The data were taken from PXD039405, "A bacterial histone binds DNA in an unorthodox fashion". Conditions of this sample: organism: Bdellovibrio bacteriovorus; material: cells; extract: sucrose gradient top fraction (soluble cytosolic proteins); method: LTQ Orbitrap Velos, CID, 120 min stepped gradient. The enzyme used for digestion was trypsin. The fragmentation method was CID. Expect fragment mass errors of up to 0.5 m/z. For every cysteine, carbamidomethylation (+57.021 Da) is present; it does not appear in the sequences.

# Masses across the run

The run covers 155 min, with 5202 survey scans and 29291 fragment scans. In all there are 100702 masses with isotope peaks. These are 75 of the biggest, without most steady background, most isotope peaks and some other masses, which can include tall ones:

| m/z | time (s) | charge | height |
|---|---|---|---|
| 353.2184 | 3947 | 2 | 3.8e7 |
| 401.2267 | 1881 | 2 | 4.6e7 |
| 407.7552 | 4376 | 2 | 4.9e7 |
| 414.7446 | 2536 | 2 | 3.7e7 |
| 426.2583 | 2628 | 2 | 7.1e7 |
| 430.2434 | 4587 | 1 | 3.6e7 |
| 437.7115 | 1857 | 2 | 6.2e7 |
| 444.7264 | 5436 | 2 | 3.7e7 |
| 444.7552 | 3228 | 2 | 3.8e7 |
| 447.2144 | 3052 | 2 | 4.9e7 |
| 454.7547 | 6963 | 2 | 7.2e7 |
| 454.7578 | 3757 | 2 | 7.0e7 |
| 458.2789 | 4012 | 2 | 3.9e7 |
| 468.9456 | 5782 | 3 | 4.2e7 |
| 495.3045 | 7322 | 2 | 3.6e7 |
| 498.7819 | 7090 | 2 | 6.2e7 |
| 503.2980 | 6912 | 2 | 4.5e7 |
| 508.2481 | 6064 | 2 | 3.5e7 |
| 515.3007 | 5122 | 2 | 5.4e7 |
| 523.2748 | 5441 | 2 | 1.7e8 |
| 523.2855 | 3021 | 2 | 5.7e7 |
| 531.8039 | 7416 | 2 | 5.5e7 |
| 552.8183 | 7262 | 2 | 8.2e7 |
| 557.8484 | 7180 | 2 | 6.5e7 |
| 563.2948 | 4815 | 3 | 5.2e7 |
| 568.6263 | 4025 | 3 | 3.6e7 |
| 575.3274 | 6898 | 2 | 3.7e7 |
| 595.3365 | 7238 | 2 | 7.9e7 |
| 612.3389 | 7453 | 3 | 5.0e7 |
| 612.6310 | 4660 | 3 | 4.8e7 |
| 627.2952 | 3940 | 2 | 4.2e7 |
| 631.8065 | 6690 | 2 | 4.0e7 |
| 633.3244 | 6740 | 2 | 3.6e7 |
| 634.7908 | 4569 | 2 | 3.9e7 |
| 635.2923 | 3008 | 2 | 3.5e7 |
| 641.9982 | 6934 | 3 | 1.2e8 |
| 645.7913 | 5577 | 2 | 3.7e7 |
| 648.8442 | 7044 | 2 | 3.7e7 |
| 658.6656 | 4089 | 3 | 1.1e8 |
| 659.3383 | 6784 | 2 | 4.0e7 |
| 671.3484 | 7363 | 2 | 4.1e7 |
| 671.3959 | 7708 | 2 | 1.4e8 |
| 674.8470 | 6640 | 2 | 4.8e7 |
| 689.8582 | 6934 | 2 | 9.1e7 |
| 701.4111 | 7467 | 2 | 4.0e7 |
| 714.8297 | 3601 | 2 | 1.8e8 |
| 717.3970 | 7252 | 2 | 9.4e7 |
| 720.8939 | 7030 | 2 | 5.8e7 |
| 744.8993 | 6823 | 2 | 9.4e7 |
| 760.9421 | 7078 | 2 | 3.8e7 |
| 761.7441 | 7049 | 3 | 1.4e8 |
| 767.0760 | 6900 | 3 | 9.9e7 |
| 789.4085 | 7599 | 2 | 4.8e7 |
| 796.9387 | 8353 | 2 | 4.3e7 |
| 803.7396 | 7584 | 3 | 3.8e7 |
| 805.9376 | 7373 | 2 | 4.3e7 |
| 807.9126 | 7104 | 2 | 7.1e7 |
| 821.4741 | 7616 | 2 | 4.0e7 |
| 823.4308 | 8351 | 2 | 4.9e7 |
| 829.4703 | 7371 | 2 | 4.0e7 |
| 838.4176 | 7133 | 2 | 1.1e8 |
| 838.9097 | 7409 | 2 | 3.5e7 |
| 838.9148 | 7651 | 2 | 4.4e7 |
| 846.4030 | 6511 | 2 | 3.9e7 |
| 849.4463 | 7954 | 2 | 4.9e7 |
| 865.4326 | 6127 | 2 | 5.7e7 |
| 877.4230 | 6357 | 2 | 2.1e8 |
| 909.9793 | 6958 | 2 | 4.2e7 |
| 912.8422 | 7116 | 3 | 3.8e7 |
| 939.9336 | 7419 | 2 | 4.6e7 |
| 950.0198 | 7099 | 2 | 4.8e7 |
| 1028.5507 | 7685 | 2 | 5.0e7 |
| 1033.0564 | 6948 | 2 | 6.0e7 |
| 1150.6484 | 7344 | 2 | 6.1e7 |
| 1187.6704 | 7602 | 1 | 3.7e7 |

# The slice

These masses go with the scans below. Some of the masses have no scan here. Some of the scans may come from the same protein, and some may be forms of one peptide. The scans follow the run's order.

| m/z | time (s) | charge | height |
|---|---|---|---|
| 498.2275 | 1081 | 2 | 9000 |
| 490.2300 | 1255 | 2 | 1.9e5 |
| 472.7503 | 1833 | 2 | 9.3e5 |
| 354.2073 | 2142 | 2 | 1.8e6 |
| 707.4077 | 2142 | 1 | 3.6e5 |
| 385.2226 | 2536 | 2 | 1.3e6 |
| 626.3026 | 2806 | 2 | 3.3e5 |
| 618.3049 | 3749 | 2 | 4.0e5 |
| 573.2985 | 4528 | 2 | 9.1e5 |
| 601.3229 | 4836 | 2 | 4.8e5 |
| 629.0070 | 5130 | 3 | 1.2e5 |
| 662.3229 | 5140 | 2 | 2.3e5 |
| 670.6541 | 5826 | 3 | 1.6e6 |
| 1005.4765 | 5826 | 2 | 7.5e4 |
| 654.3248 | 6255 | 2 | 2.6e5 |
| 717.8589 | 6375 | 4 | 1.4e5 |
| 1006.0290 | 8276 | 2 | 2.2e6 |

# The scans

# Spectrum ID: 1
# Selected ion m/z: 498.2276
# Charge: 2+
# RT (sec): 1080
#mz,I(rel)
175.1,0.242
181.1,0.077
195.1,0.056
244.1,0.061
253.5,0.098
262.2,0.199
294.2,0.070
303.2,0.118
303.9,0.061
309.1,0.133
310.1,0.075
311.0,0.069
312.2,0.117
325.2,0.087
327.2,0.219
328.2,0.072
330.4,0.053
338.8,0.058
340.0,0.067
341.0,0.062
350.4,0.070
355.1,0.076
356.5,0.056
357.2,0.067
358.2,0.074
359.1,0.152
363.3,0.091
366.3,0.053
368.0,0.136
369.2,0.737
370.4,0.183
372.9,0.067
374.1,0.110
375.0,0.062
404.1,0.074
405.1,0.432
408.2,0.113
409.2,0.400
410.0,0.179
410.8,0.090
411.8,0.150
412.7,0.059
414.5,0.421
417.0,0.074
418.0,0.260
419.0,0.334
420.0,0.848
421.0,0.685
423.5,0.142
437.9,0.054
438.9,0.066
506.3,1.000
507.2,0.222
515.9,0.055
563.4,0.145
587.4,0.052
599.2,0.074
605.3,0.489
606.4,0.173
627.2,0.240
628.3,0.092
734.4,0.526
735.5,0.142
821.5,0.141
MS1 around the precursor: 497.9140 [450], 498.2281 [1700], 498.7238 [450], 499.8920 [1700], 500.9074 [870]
Identified fragments: 175.1 [y1], 312.2 [y2], 369.2 [y3], 506.3 [y4], 605.3 [y5], 303.2 [y5++], 734.4 [y6], 262.2 [b2], 627.2 [b5], 821.5 [b7], 294.2 [y2-H2O], 244.1 [b2-H2O], 374.1 [b3-NH3], 370.4 [y3 M+1], 507.2 [y4 M+1], 606.4 [y5 M+1], 628.3 [b5 M+1], 735.5 [y6 M+1]
Match: NM[Oxidation]EVHGHR, probability 0.99
Source protein: UgpQ protein (ugpQ, Q6MJG0)

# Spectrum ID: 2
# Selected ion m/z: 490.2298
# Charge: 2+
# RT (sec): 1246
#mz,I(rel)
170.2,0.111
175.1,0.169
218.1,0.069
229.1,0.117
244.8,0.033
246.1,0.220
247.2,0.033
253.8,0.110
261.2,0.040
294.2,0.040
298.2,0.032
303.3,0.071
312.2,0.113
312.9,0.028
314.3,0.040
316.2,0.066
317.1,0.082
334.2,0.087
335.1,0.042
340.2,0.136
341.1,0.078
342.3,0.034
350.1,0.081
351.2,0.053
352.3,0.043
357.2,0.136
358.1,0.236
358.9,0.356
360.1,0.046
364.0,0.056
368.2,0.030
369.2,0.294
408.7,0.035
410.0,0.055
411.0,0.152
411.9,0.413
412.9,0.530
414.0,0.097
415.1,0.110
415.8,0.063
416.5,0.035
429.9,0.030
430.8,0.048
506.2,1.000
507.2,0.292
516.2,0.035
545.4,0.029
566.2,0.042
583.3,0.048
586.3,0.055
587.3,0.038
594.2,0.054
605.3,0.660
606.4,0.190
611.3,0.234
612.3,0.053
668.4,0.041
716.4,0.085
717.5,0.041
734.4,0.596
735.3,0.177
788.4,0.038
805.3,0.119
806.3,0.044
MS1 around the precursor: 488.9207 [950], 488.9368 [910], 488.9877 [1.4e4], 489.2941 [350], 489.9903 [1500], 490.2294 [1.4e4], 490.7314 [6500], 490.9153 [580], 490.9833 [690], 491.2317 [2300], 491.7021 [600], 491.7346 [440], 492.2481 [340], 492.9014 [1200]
Against scan 1, this peptide measures about 16.00 Da lighter. Shared peaks include scan 1's y1, y2, y3, y4, y5 and y6. Shifted by that mass: scan 1's b2 to 246.1, b5 to 611.3, b7 to 805.3.
Identified fragments: 175.1 [y1], 312.2 [y2], 369.2 [y3], 506.2 [y4], 253.8 [y4++], 605.3 [y5], 734.4 [y6], 246.1 [b2], 611.3 [b5], 668.4 [b6], 805.3 [b7], 294.2 [y2-H2O], 716.4 [y6-H2O], 358.9 [y6-H2O++], 229.1 [b2-NH3], 357.2 [b3-H2O], 358.1 [b3-NH3], 594.2 [b5-NH3], 788.4 [b7-NH3], 218.1 [a2], 583.3 [a5], 507.2 [y4 M+1], 606.4 [y5 M+1], 612.3 [b5 M+1], 717.5 [y6-H2O M+1], 735.3 [y6 M+1], 806.3 [b7 M+1]
Match: NMEVHGHR, probability 0.99
Source protein: UgpQ protein (ugpQ, Q6MJG0)

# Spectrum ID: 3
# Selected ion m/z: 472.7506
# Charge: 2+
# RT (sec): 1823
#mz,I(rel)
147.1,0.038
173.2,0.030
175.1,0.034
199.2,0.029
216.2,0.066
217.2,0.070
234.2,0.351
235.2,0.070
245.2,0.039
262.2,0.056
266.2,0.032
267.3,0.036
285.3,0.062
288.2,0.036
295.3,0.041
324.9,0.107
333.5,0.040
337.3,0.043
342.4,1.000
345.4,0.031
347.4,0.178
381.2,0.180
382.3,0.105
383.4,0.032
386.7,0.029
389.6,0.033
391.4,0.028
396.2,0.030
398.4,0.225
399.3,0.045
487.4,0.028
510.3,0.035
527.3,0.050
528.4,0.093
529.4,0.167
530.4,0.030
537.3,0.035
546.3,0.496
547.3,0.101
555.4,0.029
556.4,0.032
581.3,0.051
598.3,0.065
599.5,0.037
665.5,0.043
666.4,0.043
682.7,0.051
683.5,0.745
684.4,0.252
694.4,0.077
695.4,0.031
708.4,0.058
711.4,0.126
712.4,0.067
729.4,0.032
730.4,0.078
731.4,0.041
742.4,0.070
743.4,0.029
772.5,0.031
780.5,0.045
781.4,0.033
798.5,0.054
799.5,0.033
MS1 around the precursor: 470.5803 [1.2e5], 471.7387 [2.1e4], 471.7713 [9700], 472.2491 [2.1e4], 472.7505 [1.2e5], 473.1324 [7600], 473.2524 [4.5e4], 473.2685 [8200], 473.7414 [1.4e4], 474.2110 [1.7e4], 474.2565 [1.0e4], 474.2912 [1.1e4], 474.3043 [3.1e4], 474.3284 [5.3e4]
Identified fragments: 147.1 [y1], 347.4 [y3], 546.3 [y5], 683.5 [y6], 342.4 [y6++], 262.2 [b2], 527.3 [b4], 598.3 [b5], 711.4 [b6], 798.5 [b7], 216.2 [y2-H2O], 217.2 [y2-NH3], 528.4 [y5-H2O], 529.4 [y5-NH3], 665.5 [y6-H2O], 666.4 [y6-NH3], 245.2 [b2-NH3], 381.2 [b3-H2O], 510.3 [b4-NH3], 581.3 [b5-NH3], 694.4 [b6-NH3], 780.5 [b7-H2O], 234.2 [y2 or a2], 530.4 [y5-NH3 M+1], 547.3 [y5 M+1], 684.4 [y6 M+1], 695.4 [b6-NH3 M+1], 712.4 [b6 M+1], 799.5 [b7 M+1]
Match: NFHQALSK, probability 0.99
Source protein: Electron transfer flavoprotein-ubiquinone oxidoreductase (etf-QO, Q6MPB3)

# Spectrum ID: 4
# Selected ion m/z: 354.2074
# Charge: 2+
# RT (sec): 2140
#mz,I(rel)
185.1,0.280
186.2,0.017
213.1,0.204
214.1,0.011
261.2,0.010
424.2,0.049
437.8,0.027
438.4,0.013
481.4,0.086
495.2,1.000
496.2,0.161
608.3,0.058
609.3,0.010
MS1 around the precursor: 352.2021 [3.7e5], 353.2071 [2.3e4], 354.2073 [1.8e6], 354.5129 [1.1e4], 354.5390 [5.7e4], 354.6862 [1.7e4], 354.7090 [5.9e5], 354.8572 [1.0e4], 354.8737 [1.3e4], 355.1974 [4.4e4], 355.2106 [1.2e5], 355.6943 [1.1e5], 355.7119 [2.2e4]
Identified fragments: 261.2 [y3], 424.2 [y4], 495.2 [y5], 608.3 [y6], 213.1 [b2], 185.1 [a2], 496.2 [y5 M+1], 609.3 [y6 M+1]
Match: VIAYGGK, probability 0.99
Source protein: Electron transfer flavoprotein-ubiquinone oxidoreductase (etf-QO, Q6MPB3)

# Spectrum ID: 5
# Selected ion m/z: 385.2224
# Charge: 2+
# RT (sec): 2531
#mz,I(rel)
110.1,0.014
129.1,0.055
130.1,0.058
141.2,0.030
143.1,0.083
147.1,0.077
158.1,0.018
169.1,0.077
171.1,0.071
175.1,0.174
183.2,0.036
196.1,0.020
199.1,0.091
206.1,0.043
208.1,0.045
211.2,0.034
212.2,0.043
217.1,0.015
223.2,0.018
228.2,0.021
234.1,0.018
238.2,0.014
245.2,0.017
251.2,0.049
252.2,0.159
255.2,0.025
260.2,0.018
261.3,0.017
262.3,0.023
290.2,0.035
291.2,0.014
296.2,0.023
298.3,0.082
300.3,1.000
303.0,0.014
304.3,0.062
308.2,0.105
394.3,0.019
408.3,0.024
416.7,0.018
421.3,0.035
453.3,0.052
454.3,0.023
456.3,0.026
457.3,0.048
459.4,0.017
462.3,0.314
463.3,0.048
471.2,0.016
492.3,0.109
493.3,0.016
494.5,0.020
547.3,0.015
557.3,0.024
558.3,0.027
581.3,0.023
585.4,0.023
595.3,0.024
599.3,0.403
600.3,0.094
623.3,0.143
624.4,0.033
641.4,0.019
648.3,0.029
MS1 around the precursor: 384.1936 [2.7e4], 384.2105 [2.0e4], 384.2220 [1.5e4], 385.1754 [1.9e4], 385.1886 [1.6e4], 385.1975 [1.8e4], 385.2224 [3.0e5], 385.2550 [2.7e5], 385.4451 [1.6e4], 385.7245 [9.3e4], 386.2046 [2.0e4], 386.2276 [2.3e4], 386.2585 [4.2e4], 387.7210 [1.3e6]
Identified fragments: 147.1 [y1], 462.3 [y4], 599.3 [y5], 300.3 [y5++], 171.1 [b2], 308.2 [b3], 421.3 [b4], 492.3 [b5], 623.3 [b6], 129.1 [y1-H2O], 130.1 [y1-NH3], 581.3 [y5-H2O], 290.2 [b3-H2O], 143.1 [a2], 595.3 [a6], 463.3 [y4 M+1], 493.3 [b5 M+1], 600.3 [y5 M+1], 624.4 [b6 M+1]
Match: GIHLAMK, probability 0.99
Source protein: Electron transfer flavoprotein-ubiquinone oxidoreductase (etf-QO, Q6MPB3)

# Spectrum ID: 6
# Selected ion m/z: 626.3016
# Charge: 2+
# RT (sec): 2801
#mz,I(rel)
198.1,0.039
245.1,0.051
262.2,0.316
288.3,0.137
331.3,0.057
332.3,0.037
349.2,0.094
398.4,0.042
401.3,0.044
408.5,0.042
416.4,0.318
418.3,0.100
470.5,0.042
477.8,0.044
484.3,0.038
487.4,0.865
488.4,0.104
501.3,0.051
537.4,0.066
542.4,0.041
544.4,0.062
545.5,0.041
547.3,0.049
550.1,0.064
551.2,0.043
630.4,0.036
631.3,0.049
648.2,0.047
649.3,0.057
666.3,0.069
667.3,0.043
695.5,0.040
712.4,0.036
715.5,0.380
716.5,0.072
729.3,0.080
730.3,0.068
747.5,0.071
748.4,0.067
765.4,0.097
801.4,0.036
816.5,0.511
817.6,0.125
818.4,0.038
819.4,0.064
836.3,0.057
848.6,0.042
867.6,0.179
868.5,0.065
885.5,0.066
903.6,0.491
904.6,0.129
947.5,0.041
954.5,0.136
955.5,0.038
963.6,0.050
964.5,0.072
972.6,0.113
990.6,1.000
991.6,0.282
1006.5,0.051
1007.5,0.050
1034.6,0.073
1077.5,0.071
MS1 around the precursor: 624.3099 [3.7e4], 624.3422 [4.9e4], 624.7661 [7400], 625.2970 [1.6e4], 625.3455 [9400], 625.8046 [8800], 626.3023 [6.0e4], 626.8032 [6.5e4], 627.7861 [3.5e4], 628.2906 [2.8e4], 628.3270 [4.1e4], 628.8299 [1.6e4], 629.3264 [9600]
Identified fragments: 288.3 [y2], 416.4 [y3], 487.4 [y4], 715.5 [y6], 816.5 [y7], 903.6 [y8], 990.6 [y9], 262.2 [b2], 349.2 [b3], 537.4 [b5], 666.3 [b6], 765.4 [b7], 964.5 [b9], 1077.5 [b10], 398.4 [y3-H2O], 885.5 [y8-H2O], 972.6 [y9-H2O], 245.1 [b2-NH3], 331.3 [b3-H2O], 418.3 [b4-H2O], 648.2 [b6-H2O], 649.3 [b6-NH3], 747.5 [b7-H2O], 819.4 [b8-NH3], 947.5 [b9-NH3], 488.4 [y4 M+1], 716.5 [y6 M+1], 817.6 [y7 M+1], 904.6 [y8 M+1], 991.6 [y9 M+1]
Match: NM[Oxidation]SSTEVAQIR, probability 0.99
Source protein: UgpQ protein (ugpQ, Q6MJG0)

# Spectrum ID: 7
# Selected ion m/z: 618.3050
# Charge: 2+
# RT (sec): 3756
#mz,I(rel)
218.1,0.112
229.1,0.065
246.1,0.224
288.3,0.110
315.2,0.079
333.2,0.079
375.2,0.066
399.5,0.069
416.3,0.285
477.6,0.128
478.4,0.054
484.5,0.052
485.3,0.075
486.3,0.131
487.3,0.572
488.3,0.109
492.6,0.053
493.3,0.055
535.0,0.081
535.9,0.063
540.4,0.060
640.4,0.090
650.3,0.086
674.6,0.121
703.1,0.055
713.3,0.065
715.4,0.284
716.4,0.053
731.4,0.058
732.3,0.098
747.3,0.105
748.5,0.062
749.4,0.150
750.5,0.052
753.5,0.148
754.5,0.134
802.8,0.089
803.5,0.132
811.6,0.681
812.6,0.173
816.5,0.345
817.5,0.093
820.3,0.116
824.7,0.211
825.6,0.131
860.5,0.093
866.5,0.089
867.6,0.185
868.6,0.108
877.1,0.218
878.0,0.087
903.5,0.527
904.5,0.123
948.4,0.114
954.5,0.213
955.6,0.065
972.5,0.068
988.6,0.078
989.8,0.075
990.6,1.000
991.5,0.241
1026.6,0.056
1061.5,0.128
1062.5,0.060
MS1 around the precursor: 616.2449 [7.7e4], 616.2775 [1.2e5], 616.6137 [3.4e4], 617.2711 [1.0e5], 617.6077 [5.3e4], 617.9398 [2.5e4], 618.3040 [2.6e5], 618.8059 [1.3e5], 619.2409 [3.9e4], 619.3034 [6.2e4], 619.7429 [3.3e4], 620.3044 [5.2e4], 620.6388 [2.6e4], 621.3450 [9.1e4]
Compared with scan 6, the neutral mass is about 15.99 Da lighter. The peaks in common include that scan's y2, y3, y4, y6, y7, y8 and y9. Moved by the same mass: that scan's b2 to 246.1, b3 to 333.2, b6 to 650.3, b7 to 749.4, b9 to 948.4.
Identified fragments: 288.3 [y2], 416.3 [y3], 487.3 [y4], 715.4 [y6], 816.5 [y7], 903.5 [y8], 990.6 [y9], 246.1 [b2], 333.2 [b3], 650.3 [b6], 749.4 [b7], 820.3 [b8], 948.4 [b9], 1061.5 [b10], 972.5 [y9-H2O], 229.1 [b2-NH3], 315.2 [b3-H2O], 731.4 [b7-H2O], 732.3 [b7-NH3], 218.1 [a2], 493.3 [a5], 488.3 [y4 M+1], 716.4 [y6 M+1], 750.5 [b7 M+1], 817.5 [y7 M+1], 904.5 [y8 M+1], 991.5 [y9 M+1], 1062.5 [b10 M+1]
Match: NMSSTEVAQIR, probability 0.99
Source protein: UgpQ protein (ugpQ, Q6MJG0)

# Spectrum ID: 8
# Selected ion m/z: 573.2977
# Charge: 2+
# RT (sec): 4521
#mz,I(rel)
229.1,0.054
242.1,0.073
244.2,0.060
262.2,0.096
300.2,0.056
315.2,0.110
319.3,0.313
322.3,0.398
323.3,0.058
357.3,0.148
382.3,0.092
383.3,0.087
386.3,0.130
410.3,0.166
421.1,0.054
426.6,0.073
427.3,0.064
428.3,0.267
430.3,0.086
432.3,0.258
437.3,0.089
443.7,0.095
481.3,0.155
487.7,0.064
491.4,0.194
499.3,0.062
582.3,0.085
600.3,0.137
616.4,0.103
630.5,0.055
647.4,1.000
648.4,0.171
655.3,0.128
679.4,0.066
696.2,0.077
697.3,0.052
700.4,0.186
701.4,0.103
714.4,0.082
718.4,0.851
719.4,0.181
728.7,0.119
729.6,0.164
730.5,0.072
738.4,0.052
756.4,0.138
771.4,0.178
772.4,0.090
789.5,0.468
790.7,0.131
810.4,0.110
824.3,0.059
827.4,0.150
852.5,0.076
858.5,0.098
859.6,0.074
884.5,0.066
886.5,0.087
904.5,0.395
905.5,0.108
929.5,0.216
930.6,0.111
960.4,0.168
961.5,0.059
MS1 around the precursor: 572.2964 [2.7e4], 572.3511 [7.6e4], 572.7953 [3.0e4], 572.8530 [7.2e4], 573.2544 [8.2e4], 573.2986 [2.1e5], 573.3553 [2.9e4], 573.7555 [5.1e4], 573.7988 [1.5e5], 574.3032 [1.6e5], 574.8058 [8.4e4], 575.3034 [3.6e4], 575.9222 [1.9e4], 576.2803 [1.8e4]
Identified fragments: 262.2 [y2], 319.3 [y3], 432.3 [y4], 647.4 [y6], 718.4 [y7], 789.5 [y8], 904.5 [y9], 242.1 [b3], 357.3 [b4], 428.3 [b5], 499.3 [b6], 600.3 [b7], 714.4 [b8], 827.4 [b9], 884.5 [b10], 244.2 [y2-H2O], 700.4 [y7-H2O], 886.5 [y9-H2O], 410.3 [b5-H2O], 481.3 [b6-H2O], 582.3 [b7-H2O], 810.4 [b9-NH3], 648.4 [y6 M+1], 719.4 [y7 M+1], 790.7 [y8 M+1], 905.5 [y9 M+1]
Match: GALDAATNLGSR, probability 0.99
Source protein: UgpQ protein (ugpQ, Q6MJG0)

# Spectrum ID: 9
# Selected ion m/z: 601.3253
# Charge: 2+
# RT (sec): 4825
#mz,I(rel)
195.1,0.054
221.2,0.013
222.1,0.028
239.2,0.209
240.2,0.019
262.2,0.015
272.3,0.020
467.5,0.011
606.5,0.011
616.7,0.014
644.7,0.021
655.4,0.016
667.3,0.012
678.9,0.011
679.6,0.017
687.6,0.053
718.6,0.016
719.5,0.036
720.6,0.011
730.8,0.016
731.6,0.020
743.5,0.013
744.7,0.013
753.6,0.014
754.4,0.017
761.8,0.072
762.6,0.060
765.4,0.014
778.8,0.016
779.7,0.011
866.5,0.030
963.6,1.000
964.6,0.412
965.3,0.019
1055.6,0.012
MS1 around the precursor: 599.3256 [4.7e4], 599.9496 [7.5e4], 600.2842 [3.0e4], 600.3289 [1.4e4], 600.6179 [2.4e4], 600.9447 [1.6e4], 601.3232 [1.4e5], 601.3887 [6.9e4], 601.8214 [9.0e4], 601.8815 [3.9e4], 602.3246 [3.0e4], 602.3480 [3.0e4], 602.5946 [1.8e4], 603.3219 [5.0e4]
Identified fragments: 719.5 [y6], 866.5 [y7], 963.6 [y8], 239.2 [b2], 222.1 [b2-NH3], 720.6 [y6 M+1], 964.6 [y8 M+1]
Match: THPFLQSMLK, probability 0.98
Source protein: Electron transfer flavoprotein-ubiquinone oxidoreductase (etf-QO, Q6MPB3)

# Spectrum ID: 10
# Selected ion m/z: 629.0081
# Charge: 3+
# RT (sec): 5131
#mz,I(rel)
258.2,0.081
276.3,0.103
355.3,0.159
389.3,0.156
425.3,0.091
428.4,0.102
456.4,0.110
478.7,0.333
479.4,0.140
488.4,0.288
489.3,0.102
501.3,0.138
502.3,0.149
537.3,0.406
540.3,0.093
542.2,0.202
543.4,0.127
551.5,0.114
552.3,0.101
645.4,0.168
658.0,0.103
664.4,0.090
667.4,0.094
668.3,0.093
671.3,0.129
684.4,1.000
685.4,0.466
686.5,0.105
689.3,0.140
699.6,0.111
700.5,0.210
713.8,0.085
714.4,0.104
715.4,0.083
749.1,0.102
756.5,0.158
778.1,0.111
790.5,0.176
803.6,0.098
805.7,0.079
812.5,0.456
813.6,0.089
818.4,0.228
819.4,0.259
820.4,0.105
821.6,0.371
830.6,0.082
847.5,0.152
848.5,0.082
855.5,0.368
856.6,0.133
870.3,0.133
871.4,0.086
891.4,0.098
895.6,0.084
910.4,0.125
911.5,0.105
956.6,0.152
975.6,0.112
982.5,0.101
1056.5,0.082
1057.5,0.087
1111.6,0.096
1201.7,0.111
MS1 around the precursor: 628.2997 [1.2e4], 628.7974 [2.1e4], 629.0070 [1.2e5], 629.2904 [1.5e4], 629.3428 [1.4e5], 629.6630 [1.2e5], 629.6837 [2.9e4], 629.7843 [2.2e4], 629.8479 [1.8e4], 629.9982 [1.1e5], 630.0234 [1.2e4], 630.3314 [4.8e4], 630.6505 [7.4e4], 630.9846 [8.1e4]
Identified fragments: 276.3 [y2], 389.3 [y3], 488.4 [y4], 700.5 [y6], 847.5 [y7], 975.6 [y8], 1201.7 [y10], 658.0 [y11++], 684.4 [b6], 910.4 [b8], 699.6 [b12++], 749.1 [b13++], 805.7 [b14++], 258.2 [y2-H2O], 667.4 [b6-NH3], 489.3 [y4 M+1], 685.4 [b6 M+1], 848.5 [y7 M+1]
Match: KQGEQIPEQM[Oxidation]IVVLEK, probability 0.99
Source protein: Electron transfer flavoprotein-ubiquinone oxidoreductase (etf-QO, Q6MPB3)

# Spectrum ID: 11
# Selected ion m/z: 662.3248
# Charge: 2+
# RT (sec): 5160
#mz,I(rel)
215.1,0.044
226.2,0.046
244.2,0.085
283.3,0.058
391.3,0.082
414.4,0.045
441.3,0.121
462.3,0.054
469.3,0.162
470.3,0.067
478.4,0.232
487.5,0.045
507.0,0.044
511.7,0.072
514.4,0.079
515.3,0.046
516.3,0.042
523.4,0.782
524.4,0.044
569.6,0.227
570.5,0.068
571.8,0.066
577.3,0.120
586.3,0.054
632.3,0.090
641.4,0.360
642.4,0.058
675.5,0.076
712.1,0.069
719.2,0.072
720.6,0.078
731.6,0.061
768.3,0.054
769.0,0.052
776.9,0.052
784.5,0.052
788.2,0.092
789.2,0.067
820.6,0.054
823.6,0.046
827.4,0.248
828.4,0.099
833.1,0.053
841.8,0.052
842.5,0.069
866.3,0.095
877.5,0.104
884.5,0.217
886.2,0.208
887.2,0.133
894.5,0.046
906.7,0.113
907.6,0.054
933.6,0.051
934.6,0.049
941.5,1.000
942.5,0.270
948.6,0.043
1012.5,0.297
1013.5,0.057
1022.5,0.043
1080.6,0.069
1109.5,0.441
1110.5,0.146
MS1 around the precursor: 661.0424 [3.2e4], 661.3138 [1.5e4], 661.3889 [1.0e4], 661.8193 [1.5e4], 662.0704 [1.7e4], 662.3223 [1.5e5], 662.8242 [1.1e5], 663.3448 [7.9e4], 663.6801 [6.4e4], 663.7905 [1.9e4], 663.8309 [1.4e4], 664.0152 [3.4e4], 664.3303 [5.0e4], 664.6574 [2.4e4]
Identified fragments: 244.2 [y2], 391.3 [y3], 478.4 [y4], 641.4 [y5], 827.4 [y6], 414.4 [y6++], 884.5 [y7], 941.5 [y8], 1012.5 [y9], 1109.5 [y10], 215.1 [b2], 933.6 [b9], 1080.6 [b10], 226.2 [y2-H2O], 866.3 [y7-H2O], 469.3 [a6], 642.4 [y5 M+1], 942.5 [y8 M+1], 1013.5 [y9 M+1], 1110.5 [y10 M+1]
Match: TLPAGGWYSM[Oxidation]PK, probability 0.99
Source protein: Electron transfer flavoprotein-ubiquinone oxidoreductase (etf-QO, Q6MPB3)

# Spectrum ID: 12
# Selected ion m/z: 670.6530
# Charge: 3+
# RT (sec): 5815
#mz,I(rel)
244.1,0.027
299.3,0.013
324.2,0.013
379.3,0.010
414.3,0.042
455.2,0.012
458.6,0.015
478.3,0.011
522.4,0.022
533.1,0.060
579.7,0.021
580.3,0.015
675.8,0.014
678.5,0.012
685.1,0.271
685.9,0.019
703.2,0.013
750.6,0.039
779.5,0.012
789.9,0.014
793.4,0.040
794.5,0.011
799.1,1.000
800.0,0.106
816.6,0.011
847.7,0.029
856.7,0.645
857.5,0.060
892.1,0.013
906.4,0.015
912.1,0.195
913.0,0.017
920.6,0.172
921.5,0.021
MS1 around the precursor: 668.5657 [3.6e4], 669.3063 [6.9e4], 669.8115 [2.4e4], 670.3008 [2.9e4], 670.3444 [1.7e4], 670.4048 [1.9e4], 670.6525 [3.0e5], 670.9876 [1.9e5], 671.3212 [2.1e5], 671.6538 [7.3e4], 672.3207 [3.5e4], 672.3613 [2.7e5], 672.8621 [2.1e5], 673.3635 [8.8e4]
Identified fragments: 793.4 [y7], 522.4 [y9++], 579.7 [y10++], 685.1 [y12++], 750.6 [y13++], 799.1 [y14++], 533.1 [y14+++], 856.7 [y15++], 920.6 [y16++], 414.3 [b4], 794.5 [y7 M+1]
Match: GLQDPMPIDHIDAETTEK, probability 0.99
Source protein: Electron transfer flavoprotein-ubiquinone oxidoreductase (etf-QO, Q6MPB3)

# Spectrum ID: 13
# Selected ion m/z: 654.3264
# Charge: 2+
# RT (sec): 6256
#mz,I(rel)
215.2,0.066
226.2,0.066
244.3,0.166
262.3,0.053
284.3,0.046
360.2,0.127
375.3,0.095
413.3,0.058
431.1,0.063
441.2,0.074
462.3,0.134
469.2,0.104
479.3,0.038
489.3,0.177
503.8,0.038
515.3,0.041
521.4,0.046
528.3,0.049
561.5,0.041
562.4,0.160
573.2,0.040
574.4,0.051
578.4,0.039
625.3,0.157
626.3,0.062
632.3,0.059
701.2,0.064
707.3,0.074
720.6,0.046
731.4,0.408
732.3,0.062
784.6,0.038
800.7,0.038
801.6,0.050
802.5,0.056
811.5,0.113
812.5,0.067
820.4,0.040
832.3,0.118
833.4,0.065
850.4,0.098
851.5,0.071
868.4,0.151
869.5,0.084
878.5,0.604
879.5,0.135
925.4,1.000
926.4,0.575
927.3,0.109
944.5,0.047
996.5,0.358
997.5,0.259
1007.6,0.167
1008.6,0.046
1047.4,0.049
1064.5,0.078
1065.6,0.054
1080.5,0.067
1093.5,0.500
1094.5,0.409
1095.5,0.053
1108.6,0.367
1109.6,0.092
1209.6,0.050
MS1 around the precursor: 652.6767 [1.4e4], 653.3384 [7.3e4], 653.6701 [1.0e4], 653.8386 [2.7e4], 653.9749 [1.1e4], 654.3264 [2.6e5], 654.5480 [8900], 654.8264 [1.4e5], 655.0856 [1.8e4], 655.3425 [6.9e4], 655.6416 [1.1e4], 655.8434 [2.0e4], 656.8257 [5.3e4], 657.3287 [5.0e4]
Compared with scan 11, this peptide measures about 16.00 Da lighter. Shared peaks include that scan's b2 and y2. Moved by the same mass: that scan's b10 to 1064.5, y3 to 375.3, y4 to 462.3, y5 to 625.3, y6 to 811.5.
Identified fragments: 244.3 [y2], 375.3 [y3], 462.3 [y4], 625.3 [y5], 811.5 [y6], 868.4 [y7], 925.4 [y8], 996.5 [y9], 1093.5 [y10], 215.2 [b2], 1064.5 [b10], 226.2 [y2-H2O], 850.4 [y7-H2O], 479.3 [b6-H2O], 284.3 [a3], 626.3 [y5 M+1], 812.5 [y6 M+1], 869.5 [y7 M+1], 926.4 [y8 M+1], 997.5 [y9 M+1], 1065.6 [b10 M+1], 1094.5 [y10 M+1]
Match: TLPAGGWYSMPK, probability 0.99
Source protein: Electron transfer flavoprotein-ubiquinone oxidoreductase (etf-QO, Q6MPB3)

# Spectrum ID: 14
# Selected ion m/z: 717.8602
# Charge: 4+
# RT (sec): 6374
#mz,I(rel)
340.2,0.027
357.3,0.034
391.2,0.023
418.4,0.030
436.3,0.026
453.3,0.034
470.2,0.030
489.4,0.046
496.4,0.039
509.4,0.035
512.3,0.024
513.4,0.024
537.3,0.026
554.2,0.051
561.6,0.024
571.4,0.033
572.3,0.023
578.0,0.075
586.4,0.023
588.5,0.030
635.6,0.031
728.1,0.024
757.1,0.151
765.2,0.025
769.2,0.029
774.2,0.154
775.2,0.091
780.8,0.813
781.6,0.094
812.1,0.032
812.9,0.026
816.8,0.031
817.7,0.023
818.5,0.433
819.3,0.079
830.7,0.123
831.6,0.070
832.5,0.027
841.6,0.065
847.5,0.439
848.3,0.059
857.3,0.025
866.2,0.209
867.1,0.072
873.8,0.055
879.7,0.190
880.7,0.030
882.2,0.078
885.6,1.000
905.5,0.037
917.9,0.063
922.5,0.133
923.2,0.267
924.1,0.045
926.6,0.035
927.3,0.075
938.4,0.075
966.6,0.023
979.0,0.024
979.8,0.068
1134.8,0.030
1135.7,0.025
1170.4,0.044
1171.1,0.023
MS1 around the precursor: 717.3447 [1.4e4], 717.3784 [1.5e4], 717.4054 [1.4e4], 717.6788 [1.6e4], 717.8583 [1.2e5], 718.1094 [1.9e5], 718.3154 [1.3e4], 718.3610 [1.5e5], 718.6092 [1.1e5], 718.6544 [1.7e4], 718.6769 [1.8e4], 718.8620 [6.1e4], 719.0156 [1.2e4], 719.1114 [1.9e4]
Identified fragments: 830.7 [y13++], 866.2 [y14++], 922.5 [y15++], 979.0 [y16++], 1134.8 [y19++], 780.8 [y20+++], 818.5 [y21+++], 847.5 [y22+++], 926.6 [b17++], 757.1 [y19+++ or b8-H2O], 774.2 [y12++ or b20-H2O+++]
Match: TNNSIASSHILALNYDHWHYSVVAR, probability 0.98
Source protein: Nucleoside-specific channel-forming protein Tsx (tsx, P0A928, Escherichia coli)

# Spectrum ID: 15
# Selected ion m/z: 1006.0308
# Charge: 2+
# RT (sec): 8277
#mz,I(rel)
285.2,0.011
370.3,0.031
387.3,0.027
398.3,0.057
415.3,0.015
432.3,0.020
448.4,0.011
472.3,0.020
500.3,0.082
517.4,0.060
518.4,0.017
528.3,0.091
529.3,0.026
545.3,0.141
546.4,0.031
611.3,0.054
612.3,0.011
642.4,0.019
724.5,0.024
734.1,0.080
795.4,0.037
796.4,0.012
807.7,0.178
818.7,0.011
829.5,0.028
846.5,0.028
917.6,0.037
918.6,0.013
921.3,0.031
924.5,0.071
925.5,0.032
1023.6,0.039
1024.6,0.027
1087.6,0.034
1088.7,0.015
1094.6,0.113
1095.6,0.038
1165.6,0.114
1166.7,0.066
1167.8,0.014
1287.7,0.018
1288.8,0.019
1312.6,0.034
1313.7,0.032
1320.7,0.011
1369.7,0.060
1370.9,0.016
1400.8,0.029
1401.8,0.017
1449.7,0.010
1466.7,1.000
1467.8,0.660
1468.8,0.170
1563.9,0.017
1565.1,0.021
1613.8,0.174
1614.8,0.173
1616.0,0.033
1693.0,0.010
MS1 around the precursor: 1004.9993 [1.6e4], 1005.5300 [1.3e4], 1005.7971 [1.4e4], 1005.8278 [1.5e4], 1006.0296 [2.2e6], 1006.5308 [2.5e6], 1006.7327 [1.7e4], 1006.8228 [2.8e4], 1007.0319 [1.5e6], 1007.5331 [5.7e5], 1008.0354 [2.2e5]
Identified fragments: 611.3 [y5], 724.5 [y6], 795.4 [y7], 924.5 [y8], 1023.6 [y9], 1094.6 [y10], 1165.6 [y11], 1312.6 [y12], 1369.7 [y13], 1466.7 [y14], 734.1 [y14++], 1613.8 [y15], 807.7 [y15++], 921.3 [y17++], 285.2 [b3], 398.3 [b4], 545.3 [b5], 642.4 [b6], 846.5 [b8], 917.6 [b9], 1087.6 [b11], 1287.7 [b13], 1400.8 [b14], 528.3 [b5-NH3], 829.5 [b8-NH3], 370.3 [a4], 517.4 [a5], 529.3 [b5-NH3 M+1], 546.4 [b5 M+1], 612.3 [y5 M+1], 796.4 [y7 M+1], 918.6 [b9 M+1], 925.5 [y8 M+1], 1024.6 [y9 M+1], 1088.7 [b11 M+1], 1095.6 [y10 M+1], 1166.7 [y11 M+1], 1288.8 [b13 M+1], 1313.7 [y12 M+1], 1401.8 [b14 M+1], 1467.8 [y14 M+1], 1614.8 [y15 M+1]
Match: GINIFPGFAAVEALYEGN[Deamidated]K, probability 0.80; another sequence or form, probability 0.20
Source protein: a variant or close relative of Electron transfer flavoprotein-ubiquinone oxidoreductase (etf-QO, Q6MPB3), if the peptide is right

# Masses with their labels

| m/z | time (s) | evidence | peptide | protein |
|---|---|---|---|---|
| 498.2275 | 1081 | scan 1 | NM[Oxidation]EVHGHR | ugpQ |
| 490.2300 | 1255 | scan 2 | NMEVHGHR | ugpQ |
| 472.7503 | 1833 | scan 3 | NFHQALSK | etf-QO |
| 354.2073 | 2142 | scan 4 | VIAYGGK | etf-QO |
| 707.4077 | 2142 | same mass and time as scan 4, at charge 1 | VIAYGGK | etf-QO |
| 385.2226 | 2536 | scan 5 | GIHLAMK | etf-QO |
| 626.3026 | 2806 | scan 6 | NM[Oxidation]SSTEVAQIR | ugpQ |
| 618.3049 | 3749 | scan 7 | NMSSTEVAQIR | ugpQ |
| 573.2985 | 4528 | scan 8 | GALDAATNLGSR | ugpQ |
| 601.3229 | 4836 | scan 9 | THPFLQSMLK | etf-QO |
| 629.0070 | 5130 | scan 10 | KQGEQIPEQM[Oxidation]IVVLEK | etf-QO |
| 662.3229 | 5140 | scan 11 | TLPAGGWYSM[Oxidation]PK | etf-QO |
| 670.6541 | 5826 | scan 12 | GLQDPMPIDHIDAETTEK | etf-QO |
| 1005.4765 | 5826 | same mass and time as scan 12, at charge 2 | GLQDPMPIDHIDAETTEK | etf-QO |
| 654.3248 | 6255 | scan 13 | TLPAGGWYSMPK | etf-QO |
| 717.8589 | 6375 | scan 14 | TNNSIASSHILALNYDHWHYSVVAR | tsx |
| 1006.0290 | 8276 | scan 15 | GINIFPGFAAVEALYEGN[Deamidated]K (uncertain) | a variant or close relative of etf-QO, if the peptide is right |

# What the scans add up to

- Scans 1, 2, 6, 7 and 8: 3 peptides of UgpQ protein (ugpQ, Q6MJG0). These scans cover residues 51-58, 123-133 and 238-249 of its 312 residues.
- Scans 3, 4, 5, 9, 10, 11, 12 and 13: 7 peptides of Electron transfer flavoprotein-ubiquinone oxidoreductase (etf-QO, Q6MPB3). These scans cover residues 52-67, 302-311, 315-333, 356-362, 407-414 and 433-450 of its 578 residues. Scan 15 may belong here too.